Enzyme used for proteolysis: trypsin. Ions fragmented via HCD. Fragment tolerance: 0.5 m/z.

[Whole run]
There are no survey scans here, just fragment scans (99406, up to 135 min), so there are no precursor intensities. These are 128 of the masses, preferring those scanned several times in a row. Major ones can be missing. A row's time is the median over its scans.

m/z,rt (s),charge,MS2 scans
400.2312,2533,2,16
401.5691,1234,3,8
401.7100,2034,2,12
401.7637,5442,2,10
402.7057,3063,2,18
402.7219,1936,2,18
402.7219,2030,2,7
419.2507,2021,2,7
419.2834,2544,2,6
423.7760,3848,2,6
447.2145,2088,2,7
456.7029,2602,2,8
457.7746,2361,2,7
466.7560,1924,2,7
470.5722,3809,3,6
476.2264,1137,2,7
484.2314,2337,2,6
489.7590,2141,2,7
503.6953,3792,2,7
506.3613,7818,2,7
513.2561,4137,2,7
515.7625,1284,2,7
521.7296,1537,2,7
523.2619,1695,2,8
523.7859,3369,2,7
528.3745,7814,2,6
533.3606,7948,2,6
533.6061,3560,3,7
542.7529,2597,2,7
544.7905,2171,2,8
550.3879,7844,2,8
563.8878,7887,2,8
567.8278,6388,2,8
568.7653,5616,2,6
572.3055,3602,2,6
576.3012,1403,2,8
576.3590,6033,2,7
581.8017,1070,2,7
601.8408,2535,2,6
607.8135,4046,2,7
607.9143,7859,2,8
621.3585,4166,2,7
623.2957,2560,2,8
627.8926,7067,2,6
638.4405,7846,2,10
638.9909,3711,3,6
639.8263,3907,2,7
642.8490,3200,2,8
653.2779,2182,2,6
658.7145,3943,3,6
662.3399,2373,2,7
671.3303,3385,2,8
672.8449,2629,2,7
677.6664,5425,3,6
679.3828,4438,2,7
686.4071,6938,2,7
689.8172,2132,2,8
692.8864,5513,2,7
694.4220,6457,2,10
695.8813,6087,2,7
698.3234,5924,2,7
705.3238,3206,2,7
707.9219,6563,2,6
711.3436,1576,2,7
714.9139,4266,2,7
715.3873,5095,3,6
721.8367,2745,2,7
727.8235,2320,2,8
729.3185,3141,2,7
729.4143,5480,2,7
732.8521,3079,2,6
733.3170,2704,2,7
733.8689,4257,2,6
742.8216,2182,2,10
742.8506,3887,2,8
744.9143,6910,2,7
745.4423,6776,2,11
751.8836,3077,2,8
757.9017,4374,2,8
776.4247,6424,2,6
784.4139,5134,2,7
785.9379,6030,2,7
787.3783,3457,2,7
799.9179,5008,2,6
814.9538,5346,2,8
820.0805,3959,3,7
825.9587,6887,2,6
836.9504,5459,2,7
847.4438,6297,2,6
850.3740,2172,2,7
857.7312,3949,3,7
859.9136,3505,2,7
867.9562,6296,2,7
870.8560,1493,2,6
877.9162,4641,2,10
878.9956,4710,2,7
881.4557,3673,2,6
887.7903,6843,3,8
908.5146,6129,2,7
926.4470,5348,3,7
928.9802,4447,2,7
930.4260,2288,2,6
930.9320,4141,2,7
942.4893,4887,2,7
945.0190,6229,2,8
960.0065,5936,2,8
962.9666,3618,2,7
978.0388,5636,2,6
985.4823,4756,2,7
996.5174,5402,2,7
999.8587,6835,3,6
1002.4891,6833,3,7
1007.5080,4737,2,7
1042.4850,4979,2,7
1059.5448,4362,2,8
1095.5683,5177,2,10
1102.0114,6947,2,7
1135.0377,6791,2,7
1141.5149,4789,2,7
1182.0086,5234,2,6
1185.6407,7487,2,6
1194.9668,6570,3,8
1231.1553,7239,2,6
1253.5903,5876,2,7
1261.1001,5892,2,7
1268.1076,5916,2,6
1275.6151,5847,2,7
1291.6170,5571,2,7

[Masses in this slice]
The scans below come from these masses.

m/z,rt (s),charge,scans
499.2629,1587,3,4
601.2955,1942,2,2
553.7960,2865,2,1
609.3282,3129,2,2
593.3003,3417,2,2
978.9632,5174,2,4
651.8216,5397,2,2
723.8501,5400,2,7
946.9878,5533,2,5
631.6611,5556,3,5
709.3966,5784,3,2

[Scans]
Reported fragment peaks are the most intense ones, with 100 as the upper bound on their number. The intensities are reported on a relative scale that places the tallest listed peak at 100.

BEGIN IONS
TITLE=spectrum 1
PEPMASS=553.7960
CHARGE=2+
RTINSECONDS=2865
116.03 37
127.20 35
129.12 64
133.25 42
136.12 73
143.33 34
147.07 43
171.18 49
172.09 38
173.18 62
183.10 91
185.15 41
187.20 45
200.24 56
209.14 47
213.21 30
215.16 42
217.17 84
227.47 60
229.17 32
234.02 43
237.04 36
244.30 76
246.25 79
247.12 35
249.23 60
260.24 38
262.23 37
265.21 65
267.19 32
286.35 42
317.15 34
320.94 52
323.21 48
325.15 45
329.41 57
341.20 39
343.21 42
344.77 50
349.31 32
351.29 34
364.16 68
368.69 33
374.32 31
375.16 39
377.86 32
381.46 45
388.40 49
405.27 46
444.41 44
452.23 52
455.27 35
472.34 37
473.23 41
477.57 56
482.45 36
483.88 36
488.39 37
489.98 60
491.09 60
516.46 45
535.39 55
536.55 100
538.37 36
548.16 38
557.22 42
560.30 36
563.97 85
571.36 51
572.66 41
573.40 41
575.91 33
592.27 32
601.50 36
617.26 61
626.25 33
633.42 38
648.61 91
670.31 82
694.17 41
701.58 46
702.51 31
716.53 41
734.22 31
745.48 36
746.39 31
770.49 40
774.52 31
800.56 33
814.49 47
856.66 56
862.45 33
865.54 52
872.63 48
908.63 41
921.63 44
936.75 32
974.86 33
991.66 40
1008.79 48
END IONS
Labelled peaks: nothing assigned
Rank 1: unknown

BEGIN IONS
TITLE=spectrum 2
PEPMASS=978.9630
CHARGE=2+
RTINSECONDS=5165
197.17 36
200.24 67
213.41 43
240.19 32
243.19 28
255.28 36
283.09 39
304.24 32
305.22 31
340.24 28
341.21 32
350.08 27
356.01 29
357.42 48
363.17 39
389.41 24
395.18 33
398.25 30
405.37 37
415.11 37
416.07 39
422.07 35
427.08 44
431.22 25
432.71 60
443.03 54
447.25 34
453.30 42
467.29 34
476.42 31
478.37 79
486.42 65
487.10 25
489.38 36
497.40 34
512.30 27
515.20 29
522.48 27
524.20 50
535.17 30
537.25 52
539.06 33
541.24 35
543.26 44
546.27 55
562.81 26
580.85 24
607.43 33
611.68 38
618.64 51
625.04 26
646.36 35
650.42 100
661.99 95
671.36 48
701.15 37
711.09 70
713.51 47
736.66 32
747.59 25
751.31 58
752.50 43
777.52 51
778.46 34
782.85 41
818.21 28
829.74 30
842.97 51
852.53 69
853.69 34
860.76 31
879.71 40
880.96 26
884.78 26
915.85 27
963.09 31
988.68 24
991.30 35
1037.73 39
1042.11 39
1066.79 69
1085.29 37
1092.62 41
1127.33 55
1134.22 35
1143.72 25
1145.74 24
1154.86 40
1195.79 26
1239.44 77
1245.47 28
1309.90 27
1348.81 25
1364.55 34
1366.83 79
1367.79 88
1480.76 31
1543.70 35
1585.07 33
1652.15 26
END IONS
Labelled peaks: 537.25 (y5) | 650.42 (y6 +I) | 751.31 (y7 +T) | 852.53 (y8 +T) | 476.42 (y9²⁺ +V) | 1066.79 (y10 +D) | 1309.90 (y12 +DQ) | 1366.83 (y13 +G) | 879.71 (y16²⁺ +YDL) | 200.24 (b2 +AQ) | 363.17 (b3 +Y) | 478.37 (b4 +D) | 1348.81 (y13-H2O) | 988.68 (b9-H2O) | 853.69 (y8 13C)
Rank 1: AQYDLGDQDVTTIGDFAK - 98%

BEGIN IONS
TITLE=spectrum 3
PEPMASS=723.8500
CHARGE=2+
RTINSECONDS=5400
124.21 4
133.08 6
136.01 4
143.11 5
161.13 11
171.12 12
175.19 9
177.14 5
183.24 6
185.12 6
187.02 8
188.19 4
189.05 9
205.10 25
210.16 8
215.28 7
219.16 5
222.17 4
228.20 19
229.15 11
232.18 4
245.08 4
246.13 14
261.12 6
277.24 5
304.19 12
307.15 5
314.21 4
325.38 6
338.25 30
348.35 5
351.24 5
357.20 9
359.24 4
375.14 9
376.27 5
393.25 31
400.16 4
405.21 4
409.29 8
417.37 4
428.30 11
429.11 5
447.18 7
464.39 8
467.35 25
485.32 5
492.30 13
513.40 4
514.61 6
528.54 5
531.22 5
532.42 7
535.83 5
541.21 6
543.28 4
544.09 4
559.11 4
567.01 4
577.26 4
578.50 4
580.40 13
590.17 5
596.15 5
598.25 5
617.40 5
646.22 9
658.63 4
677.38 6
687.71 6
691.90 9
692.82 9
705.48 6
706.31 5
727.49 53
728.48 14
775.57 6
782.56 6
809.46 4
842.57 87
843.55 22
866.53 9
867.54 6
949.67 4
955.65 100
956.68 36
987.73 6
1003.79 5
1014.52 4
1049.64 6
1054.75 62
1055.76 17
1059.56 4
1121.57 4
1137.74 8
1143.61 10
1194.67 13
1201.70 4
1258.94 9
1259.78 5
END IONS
Labelled peaks: 175.19 (y1 +R) | 338.25 (y2 +Y) | 467.35 (y3 +E) | 580.40 (y4 +I) | 727.49 (y5 +F) | 842.57 (y6 +D) | 955.65 (y7 +L) | 1054.75 (y8 +V) | 1201.70 (y9 +M[+15.9949]) | 189.05 (b2 +ST) | 246.13 (b3 +G) | 393.25 (b4 +M[+15.9949]) | 492.30 (b5 +V) | 867.54 (b8 +LDF) | 171.12 (b2-H2O) | 228.20 (b3-H2O) | 375.14 (b4-H2O) | 161.13 (a2) | 464.39 (a5) | 728.48 (y5 13C) | 843.55 (y6 13C) | 956.68 (y7 13C) | 1055.76 (y8 13C)
Rank 1: STGM[+15.9949]VLDFIEYR - 99%

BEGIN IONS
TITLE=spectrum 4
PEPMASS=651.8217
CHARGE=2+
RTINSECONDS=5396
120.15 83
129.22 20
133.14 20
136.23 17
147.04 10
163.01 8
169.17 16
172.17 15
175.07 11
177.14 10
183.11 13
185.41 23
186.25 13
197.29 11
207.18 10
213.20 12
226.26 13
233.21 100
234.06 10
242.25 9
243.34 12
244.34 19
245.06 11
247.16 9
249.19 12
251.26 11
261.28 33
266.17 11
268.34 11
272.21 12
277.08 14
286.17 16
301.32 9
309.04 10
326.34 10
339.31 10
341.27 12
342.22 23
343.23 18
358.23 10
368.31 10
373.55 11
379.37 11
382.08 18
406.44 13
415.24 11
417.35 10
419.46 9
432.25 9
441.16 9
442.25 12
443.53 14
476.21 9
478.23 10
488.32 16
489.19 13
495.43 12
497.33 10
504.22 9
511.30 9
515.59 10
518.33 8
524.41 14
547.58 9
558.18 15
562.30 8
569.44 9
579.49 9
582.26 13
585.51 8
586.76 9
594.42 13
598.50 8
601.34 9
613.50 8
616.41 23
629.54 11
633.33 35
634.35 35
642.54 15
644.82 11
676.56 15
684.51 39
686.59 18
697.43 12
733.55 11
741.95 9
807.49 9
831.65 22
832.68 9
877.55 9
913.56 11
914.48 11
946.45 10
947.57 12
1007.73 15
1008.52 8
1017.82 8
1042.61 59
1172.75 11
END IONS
Labelled peaks: 495.43 (y4) | 913.56 (y8) | 1042.61 (y9 +E) | 562.30 (b5) | 129.22 (y1-H2O) | 877.55 (b8-H2O) | 233.21 (a2) | 243.34 (b2-H2O or y2-H2O) | 261.28 (y2 or b2) | 120.15 (imm. F)
Rank 1: LFEGDVFSFNK - 99%

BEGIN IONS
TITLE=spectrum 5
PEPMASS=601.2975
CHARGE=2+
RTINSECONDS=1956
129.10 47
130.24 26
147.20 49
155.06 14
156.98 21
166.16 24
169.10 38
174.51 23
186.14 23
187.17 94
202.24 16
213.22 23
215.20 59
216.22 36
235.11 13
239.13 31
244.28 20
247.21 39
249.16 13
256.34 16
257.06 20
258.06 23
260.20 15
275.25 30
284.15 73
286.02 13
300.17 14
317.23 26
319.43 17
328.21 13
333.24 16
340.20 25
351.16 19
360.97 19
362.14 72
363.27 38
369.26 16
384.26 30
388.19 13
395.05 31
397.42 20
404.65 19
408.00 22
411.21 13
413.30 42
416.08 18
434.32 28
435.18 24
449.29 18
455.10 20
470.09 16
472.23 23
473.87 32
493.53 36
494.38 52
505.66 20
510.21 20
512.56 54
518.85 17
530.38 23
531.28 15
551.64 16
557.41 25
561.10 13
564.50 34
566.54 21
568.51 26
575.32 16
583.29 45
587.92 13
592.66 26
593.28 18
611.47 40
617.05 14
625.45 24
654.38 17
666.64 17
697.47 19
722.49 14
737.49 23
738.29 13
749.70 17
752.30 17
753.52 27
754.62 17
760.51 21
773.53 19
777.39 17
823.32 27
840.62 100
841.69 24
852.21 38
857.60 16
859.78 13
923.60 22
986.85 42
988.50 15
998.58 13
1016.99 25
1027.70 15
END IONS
Labelled peaks: 147.20 (y1 +K) | 284.15 (y2 +H) | 413.30 (y3 +E) | 512.56 (y4 +V) | 625.45 (y5 +I) | 753.52 (y6 +Q) | 840.62 (y7 +S) | 215.20 (b2 +DV) | 362.14 (b3 +M[+15.9949]) | 449.29 (b4 +S) | 129.10 (y1-H2O) | 187.17 (a2) | 592.66 (parent-H2O²⁺) | 841.69 (y7 13C)
Rank 1: DVM[+15.9949]SQIVEHK - 99%

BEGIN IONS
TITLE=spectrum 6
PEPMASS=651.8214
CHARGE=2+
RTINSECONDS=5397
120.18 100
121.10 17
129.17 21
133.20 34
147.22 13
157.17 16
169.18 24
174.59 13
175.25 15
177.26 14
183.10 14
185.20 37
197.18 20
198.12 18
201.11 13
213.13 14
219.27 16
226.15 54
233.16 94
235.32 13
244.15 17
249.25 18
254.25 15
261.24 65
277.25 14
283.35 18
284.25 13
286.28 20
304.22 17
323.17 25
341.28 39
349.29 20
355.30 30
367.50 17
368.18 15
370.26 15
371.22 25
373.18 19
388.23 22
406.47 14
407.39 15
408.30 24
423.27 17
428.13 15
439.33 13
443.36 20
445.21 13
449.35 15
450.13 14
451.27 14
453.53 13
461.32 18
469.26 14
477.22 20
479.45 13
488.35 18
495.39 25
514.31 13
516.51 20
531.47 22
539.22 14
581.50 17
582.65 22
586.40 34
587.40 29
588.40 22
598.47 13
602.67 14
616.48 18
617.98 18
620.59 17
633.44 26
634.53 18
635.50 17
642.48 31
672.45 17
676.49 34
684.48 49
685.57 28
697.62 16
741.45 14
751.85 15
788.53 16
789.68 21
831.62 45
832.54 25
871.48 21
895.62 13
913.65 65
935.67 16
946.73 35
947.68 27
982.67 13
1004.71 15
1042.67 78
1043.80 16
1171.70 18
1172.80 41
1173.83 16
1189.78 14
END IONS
Labelled peaks: 147.22 (y1 +K) | 261.24 (y2 +N) | 408.30 (y3 +F) | 495.39 (y4 +S) | 642.48 (y5 +F) | 741.45 (y6 +V) | 913.65 (y8 +GD) | 1189.78 (y10 +FE) | 895.62 (b8) | 1171.70 (y10-H2O) | 233.16 (a2) | 1042.67 (y9 or b9) | 120.18 (imm. F)
Rank 1: LFEGDVFSFNK - 99%

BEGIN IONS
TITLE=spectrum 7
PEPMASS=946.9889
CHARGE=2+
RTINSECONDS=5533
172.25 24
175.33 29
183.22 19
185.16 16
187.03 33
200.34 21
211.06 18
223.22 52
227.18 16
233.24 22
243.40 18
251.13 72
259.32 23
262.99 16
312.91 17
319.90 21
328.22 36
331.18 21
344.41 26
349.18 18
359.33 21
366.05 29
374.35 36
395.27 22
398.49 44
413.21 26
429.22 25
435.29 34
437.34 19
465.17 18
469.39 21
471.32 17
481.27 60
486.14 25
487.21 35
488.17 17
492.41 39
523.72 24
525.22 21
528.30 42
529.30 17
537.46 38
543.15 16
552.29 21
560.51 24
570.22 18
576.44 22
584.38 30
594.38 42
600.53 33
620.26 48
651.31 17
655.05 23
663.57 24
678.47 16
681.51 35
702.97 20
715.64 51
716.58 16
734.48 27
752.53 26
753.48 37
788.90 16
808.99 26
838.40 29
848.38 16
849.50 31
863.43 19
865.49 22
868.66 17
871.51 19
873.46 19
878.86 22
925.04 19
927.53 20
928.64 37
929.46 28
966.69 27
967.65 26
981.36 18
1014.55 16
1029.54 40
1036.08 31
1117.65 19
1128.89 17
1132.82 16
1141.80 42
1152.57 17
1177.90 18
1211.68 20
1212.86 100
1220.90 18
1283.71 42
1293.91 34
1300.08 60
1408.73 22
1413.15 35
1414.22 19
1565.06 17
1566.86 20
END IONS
Labelled peaks: 175.33 (y1 +R) | 374.35 (y3 +AQ) | 487.21 (y4 +L) | 600.53 (y5 +L) | 715.64 (y6 +D) | 927.53 (y8 +PD) | 1141.80 (y10 +LT) | 1212.86 (y11 +A) | 1300.08 (y12 +S) | 1413.15 (y13 +L) | 878.86 (y16²⁺ +LDD) | 251.13 (b2 +HL) | 481.27 (b4 +DD) | 594.38 (b5 +L) | 681.51 (b6 +S) | 752.53 (b7 +A) | 865.49 (b8 +L) | 966.69 (b9 +T) | 1293.91 (b12 +PDD) | 469.39 (y4-H2O) | 233.24 (b2-H2O) | 576.44 (b5-H2O) | 663.57 (b6-H2O) | 734.48 (b7-H2O) | 223.22 (a2) | 716.58 (y6 13C) | 1414.22 (y13 13C)
Rank 1: HLDDLSALTPDDLLAQR - 99%

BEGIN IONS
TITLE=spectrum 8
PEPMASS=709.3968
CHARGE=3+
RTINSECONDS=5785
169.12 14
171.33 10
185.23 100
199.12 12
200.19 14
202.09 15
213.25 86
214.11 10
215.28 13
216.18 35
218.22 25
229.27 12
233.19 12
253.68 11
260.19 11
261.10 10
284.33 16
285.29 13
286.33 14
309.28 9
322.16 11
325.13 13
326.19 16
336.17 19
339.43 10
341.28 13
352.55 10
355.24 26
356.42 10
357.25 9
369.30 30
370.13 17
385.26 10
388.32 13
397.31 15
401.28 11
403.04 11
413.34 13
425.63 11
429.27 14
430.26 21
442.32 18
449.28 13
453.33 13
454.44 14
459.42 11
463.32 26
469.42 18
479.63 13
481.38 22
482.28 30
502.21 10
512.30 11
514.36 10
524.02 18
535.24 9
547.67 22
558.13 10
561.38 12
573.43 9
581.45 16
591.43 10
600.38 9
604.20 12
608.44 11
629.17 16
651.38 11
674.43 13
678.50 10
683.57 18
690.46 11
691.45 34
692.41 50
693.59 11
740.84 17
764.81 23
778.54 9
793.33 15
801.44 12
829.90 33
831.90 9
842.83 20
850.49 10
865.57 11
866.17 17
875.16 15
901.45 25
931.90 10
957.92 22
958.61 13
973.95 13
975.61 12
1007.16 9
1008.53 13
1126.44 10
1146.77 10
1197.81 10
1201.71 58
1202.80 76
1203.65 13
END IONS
Labelled peaks: 218.22 (y2 +AK) | 561.38 (y5 +TEL) | 690.46 (y6 +E) | 975.61 (y8 +WV) | 1201.71 (y10 +PE) | 829.90 (y14²⁺) | 865.57 (y15²⁺ +A) | 957.92 (y17²⁺ +LA) | 1007.16 (y18²⁺ +V) | 213.25 (b2 +LV) | 326.19 (b3 +L) | 397.31 (b4 +A) | 581.45 (b6 +AL) | 463.32 (b9²⁺ +ESK) | 692.41 (b7-H2O) | 185.23 (a2) | 693.59 (b7-H2O 13C)
Rank 1: LVLAALESKPEWVETELAK - 99%

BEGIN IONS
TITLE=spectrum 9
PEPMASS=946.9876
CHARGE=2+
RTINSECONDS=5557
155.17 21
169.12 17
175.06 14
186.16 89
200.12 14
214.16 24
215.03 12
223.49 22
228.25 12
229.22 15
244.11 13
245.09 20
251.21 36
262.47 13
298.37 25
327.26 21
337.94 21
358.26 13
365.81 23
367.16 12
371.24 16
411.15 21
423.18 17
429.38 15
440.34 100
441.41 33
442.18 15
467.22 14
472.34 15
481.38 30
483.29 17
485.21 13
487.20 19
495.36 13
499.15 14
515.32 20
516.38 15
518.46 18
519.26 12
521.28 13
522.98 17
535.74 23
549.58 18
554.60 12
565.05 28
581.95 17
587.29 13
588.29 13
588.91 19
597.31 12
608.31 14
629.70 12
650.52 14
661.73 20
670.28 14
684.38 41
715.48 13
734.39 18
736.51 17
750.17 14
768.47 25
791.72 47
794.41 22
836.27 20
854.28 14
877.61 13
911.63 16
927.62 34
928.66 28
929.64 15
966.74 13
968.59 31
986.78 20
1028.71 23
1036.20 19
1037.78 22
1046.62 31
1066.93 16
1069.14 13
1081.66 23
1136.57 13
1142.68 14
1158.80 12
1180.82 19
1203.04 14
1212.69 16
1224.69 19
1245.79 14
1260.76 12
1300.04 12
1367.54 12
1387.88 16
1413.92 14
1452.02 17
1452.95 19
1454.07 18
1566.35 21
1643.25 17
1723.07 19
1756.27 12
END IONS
Same precursor as scan 7 and at about the same time. Recurring here: scan 7's b2, b4, b9, y1, y6, y8 and y11.
Labelled peaks: 175.06 (y1 +R) | 715.48 (y6) | 927.62 (y8 +PD) | 1028.71 (y9 +T) | 1212.69 (y11 +AL) | 650.52 (y12²⁺ +S) | 251.21 (b2 +HL) | 481.38 (b4 +DD) | 966.74 (b9) | 734.39 (b7-H2O)
Rank 1: HLDDLSALTPDDLLAQR - 90%

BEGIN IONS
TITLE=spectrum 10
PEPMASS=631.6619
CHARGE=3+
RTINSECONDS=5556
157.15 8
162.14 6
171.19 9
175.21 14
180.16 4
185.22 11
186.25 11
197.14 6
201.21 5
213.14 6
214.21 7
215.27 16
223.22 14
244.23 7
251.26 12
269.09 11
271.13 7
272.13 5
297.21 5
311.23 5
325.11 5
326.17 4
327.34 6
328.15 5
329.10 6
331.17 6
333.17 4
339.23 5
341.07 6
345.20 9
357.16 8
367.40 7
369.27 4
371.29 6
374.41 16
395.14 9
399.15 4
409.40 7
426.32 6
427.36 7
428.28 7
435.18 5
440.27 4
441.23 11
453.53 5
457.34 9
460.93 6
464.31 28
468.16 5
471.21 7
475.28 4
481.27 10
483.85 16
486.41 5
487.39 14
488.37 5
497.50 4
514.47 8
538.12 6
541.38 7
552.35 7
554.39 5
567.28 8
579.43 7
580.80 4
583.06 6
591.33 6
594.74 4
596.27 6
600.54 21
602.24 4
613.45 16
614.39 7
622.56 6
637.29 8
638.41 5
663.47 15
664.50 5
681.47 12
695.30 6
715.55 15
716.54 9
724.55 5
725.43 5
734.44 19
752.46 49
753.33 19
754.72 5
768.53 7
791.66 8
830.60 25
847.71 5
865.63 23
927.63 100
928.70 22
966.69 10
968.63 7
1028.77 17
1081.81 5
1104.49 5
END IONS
Same neutral mass as scan 7, in a different charge state and at about the same time. Shared peaks include scan 7's b8, b9, y1, y3, y4, y5, y6 and y8.
Labelled peaks: 175.21 (y1 +R) | 374.41 (y3 +AQ) | 487.39 (y4 +L) | 600.54 (y5 +L) | 715.55 (y6 +D) | 830.60 (y7 +D) | 927.63 (y8 +P) | 1028.77 (y9 +T) | 251.26 (b2 +HL) | 481.27 (b4 +DD) | 681.47 (b6 +LS) | 752.46 (b7 +A) | 865.63 (b8 +L) | 966.69 (b9 +T) | 483.85 (b9²⁺) | 663.47 (b6-H2O) | 734.44 (b7-H2O) | 223.22 (a2) | 464.31 (y8²⁺ or b4-NH3) | 488.37 (y4 13C) | 664.50 (b6-H2O 13C) | 716.54 (y6 13C) | 753.33 (b7 13C) | 928.70 (y8 13C)
Rank 1: HLDDLSALTPDDLLAQR - 99%

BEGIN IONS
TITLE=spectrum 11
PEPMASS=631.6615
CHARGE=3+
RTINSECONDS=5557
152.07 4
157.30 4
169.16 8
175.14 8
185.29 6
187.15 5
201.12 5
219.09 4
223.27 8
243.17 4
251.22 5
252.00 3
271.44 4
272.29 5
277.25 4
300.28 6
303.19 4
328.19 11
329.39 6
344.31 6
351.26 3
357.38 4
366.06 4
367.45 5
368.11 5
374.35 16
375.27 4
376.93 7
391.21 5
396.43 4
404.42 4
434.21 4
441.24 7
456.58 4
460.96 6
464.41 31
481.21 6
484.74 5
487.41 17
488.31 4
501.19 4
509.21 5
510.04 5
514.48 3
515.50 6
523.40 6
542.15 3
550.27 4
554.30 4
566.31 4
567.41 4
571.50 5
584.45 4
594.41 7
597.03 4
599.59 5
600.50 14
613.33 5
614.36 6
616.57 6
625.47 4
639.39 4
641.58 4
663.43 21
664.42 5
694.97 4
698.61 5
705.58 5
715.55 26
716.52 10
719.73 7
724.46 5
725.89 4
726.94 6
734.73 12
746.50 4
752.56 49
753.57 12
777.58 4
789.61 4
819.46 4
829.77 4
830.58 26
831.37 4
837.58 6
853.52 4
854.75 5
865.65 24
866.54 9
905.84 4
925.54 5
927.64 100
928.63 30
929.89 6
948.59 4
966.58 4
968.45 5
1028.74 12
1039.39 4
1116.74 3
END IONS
The same neutral mass as scan 7, in a different charge state and at about the same time. The peaks in common include scan 7's b7, b8, b9, y3, y4, y5, y6 and y8.
Labelled peaks: 374.35 (y3 +AQR) | 487.41 (y4 +L) | 600.50 (y5 +L) | 715.55 (y6 +D) | 830.58 (y7 +D) | 927.64 (y8 +P) | 464.41 (y8²⁺) | 1028.74 (y9 +T) | 251.22 (b2 +HL) | 594.41 (b5 +DDL) | 752.56 (b7 +SA) | 865.65 (b8 +L) | 966.58 (b9 +T) | 663.43 (b6-H2O) | 223.27 (a2) | 375.27 (y3 13C) | 488.31 (y4 13C) | 664.42 (b6-H2O 13C) | 716.52 (y6 13C) | 753.57 (b7 13C) | 866.54 (b8 13C) | 928.63 (y8 13C)
Rank 1: HLDDLSALTPDDLLAQR - 99%

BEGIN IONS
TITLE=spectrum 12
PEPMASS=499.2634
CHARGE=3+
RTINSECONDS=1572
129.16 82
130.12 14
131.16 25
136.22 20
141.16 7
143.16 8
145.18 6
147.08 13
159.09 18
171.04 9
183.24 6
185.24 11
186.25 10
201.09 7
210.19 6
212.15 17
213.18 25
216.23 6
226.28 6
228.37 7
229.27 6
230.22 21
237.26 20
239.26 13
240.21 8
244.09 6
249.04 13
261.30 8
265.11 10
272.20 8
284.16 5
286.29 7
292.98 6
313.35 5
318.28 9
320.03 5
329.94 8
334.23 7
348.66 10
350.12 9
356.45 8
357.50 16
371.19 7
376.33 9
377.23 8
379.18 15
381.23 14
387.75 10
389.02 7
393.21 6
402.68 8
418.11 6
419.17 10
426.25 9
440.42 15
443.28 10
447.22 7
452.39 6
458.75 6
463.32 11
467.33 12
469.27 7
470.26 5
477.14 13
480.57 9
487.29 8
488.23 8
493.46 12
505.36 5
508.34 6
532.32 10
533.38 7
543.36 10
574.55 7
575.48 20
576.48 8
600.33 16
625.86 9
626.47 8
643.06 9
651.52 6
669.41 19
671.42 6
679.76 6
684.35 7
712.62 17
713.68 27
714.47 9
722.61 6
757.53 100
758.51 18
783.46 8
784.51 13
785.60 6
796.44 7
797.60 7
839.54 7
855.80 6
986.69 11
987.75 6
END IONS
Labelled peaks: 147.08 (y1 +K) | 261.30 (y3 +GG) | 318.28 (y4 +G) | 419.17 (y5 +T) | 532.32 (y6 +L) | 757.53 (y8 +PQ) | 379.18 (y8²⁺) | 443.28 (y9²⁺ +K) | 986.69 (y10 +T) | 575.48 (y11²⁺ +Y) | 625.86 (y12²⁺ +T) | 669.41 (y13²⁺ +S) | 159.09 (b2 +AS) | 129.16 (y1-H2O) | 141.16 (b2-H2O) | 131.16 (a2 or y3²⁺) | 136.22 (imm. Y) | 758.51 (y8 13C) | 987.75 (y10 13C)
Rank 1: ASSTYTKPQLTGGGK - 99%

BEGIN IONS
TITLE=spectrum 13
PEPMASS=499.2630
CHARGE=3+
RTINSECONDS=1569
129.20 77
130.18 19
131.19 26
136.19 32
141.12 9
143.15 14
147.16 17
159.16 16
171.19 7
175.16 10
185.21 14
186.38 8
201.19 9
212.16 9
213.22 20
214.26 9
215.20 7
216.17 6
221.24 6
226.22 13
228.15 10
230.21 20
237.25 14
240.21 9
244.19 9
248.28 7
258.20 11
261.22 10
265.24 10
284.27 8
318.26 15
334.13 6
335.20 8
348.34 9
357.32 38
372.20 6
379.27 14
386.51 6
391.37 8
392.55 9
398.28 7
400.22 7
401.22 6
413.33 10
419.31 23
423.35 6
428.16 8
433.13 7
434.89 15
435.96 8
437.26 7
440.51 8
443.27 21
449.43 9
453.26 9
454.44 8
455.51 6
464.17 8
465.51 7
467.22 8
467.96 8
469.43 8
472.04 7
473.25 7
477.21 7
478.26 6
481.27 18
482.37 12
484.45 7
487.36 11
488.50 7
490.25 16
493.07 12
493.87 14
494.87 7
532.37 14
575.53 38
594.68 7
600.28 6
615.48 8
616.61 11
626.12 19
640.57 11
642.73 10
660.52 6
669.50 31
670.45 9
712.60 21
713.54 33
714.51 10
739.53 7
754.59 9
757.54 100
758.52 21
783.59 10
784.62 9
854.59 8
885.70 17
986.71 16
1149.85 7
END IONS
The same precursor as scan 12 and at about the same time. Shared peaks include that scan's y6, y8, y8²⁺, y9²⁺, y10, y11²⁺, y12²⁺ and y13²⁺.
Labelled peaks: 147.16 (y1 +K) | 261.22 (y3 +GG) | 318.26 (y4 +G) | 419.31 (y5 +T) | 532.37 (y6 +L) | 757.54 (y8 +PQ) | 379.27 (y8²⁺) | 885.70 (y9 +K) | 443.27 (y9²⁺) | 986.71 (y10 +T) | 493.87 (y10²⁺) | 1149.85 (y11 +Y) | 575.53 (y11²⁺) | 626.12 (y12²⁺ +T) | 669.50 (y13²⁺ +S) | 159.16 (b2 +AS) | 129.20 (y1-H2O) | 244.19 (y3-NH3) | 141.12 (b2-H2O) | 228.15 (b3-H2O) | 131.19 (a2 or y3²⁺) | 136.19 (imm. Y) | 758.52 (y8 13C)
Rank 1: ASSTYTKPQLTGGGK - 99%

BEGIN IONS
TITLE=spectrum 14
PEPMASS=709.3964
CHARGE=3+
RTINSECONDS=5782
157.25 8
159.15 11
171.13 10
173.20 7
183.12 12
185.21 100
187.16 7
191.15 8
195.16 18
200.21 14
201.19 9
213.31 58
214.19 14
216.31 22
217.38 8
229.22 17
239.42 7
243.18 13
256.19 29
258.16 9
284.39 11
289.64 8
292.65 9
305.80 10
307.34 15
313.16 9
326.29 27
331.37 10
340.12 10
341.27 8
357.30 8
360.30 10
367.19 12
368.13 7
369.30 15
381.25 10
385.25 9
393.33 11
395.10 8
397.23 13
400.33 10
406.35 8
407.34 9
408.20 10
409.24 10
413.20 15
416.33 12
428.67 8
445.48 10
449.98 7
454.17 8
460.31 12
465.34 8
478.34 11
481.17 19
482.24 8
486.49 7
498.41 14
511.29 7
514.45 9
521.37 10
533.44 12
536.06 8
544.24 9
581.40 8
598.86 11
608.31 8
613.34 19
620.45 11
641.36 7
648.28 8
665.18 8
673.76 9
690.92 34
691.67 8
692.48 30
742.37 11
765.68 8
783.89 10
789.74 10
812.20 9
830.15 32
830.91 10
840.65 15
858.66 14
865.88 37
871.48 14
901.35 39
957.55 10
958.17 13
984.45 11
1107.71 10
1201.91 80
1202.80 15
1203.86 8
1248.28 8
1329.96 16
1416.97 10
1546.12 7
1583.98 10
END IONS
The same precursor as scan 8 and at about the same time. Recurring here: that scan's b2, b3, b6, y10, y14²⁺ and y15²⁺.
Labelled peaks: 331.37 (y3 +LAK) | 460.31 (y4 +E) | 789.74 (y7 +VET) | 1201.91 (y10 +PEW) | 1329.96 (y11 +K) | 1416.97 (y12 +S) | 1546.12 (y13 +E) | 830.15 (y14²⁺ +L) | 865.88 (y15²⁺ +A) | 901.35 (y16²⁺ +A) | 213.31 (b2 +LV) | 326.29 (b3 +L) | 581.40 (b6 +AAL) | 783.89 (b14²⁺) | 200.21 (y2-H2O) | 692.48 (b7-H2O) | 185.21 (a2) | 957.55 (y17²⁺ or y8-H2O) | 159.15 (imm. W) | 1202.80 (y10 13C)
Rank 1: LVLAALESKPEWVETELAK - 99%

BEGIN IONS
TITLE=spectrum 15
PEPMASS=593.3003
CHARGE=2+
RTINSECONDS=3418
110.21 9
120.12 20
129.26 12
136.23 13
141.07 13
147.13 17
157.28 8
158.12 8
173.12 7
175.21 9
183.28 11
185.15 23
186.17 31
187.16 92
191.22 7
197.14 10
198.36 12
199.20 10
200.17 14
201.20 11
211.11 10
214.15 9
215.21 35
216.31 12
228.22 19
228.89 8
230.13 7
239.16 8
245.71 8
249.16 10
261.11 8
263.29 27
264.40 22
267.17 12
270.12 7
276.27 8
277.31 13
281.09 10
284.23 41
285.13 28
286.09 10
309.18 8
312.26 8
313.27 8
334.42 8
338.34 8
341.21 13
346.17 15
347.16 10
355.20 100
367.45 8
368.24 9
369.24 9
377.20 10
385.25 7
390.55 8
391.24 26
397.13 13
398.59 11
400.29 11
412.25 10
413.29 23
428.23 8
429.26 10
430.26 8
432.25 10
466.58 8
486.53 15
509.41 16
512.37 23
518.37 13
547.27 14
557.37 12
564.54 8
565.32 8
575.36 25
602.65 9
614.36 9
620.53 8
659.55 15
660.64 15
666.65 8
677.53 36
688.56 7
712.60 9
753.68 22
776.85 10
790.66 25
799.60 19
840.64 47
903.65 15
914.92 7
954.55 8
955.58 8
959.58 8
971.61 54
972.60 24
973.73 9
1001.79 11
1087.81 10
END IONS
Against scan 5, the neutral mass is about 15.99 Da lighter. The peaks in common include scan 5's b2, y1, y2, y3, y4 and y7. Moved by the same mass: that scan's b3 to 346.17.
Labelled peaks: 147.13 (y1 +K) | 284.23 (y2 +H) | 413.29 (y3 +E) | 512.37 (y4 +V) | 840.64 (y7 +SQI) | 971.61 (y8 +M) | 486.53 (y8²⁺) | 215.21 (b2 +DV) | 346.17 (b3 +M) | 954.55 (y8-NH3) | 197.14 (b2-H2O) | 187.16 (a2) | 110.21 (imm. H) | 972.60 (y8 13C)
Rank 1: DVMSQIVEHK - 99%

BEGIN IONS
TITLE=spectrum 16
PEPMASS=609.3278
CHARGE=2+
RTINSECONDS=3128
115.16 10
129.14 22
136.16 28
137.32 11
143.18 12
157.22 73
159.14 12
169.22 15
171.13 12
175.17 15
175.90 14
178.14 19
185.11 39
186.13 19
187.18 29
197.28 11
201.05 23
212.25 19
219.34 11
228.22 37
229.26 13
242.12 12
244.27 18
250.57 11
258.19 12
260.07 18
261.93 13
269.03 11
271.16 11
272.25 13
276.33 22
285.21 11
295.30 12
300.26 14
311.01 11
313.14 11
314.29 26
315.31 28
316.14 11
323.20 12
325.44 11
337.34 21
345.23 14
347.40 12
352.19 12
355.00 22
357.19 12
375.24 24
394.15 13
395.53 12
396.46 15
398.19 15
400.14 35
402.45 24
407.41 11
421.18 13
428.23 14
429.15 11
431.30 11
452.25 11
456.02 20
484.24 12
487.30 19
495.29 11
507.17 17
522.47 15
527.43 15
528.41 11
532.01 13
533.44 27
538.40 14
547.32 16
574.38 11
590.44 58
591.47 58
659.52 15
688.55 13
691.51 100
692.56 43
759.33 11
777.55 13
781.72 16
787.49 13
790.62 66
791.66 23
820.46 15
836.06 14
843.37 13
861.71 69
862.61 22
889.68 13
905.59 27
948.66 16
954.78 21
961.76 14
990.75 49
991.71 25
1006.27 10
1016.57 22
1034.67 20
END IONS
Labelled peaks: 175.17 (y1 +R) | 276.33 (y2 +T) | 375.24 (y3 +V) | 590.44 (y5 +SQ) | 691.51 (y6 +T) | 790.62 (y7 +V) | 861.71 (y8 +A) | 990.75 (y9 +E) | 115.16 (b2 +GG) | 228.22 (b3 +I) | 357.19 (b4 +E) | 428.23 (b5 +A) | 527.43 (b6 +V) | 157.22 (y1-H2O) | 692.56 (y6 13C) | 791.66 (y7 13C) | 862.61 (y8 13C) | 991.71 (y9 13C)
Rank 1: GGIEAVTSQVTR - 99%

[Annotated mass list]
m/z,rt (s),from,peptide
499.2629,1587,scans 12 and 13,ASSTYTKPQLTGGGK
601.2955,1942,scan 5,DVM[+15.9949]SQIVEHK
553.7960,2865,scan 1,unknown
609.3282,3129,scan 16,GGIEAVTSQVTR
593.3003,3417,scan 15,DVMSQIVEHK
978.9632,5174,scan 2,AQYDLGDQDVTTIGDFAK
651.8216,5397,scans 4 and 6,LFEGDVFSFNK
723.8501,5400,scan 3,STGM[+15.9949]VLDFIEYR
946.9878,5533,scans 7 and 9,HLDDLSALTPDDLLAQR
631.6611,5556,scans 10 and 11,HLDDLSALTPDDLLAQR
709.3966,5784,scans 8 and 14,LVLAALESKPEWVETELAK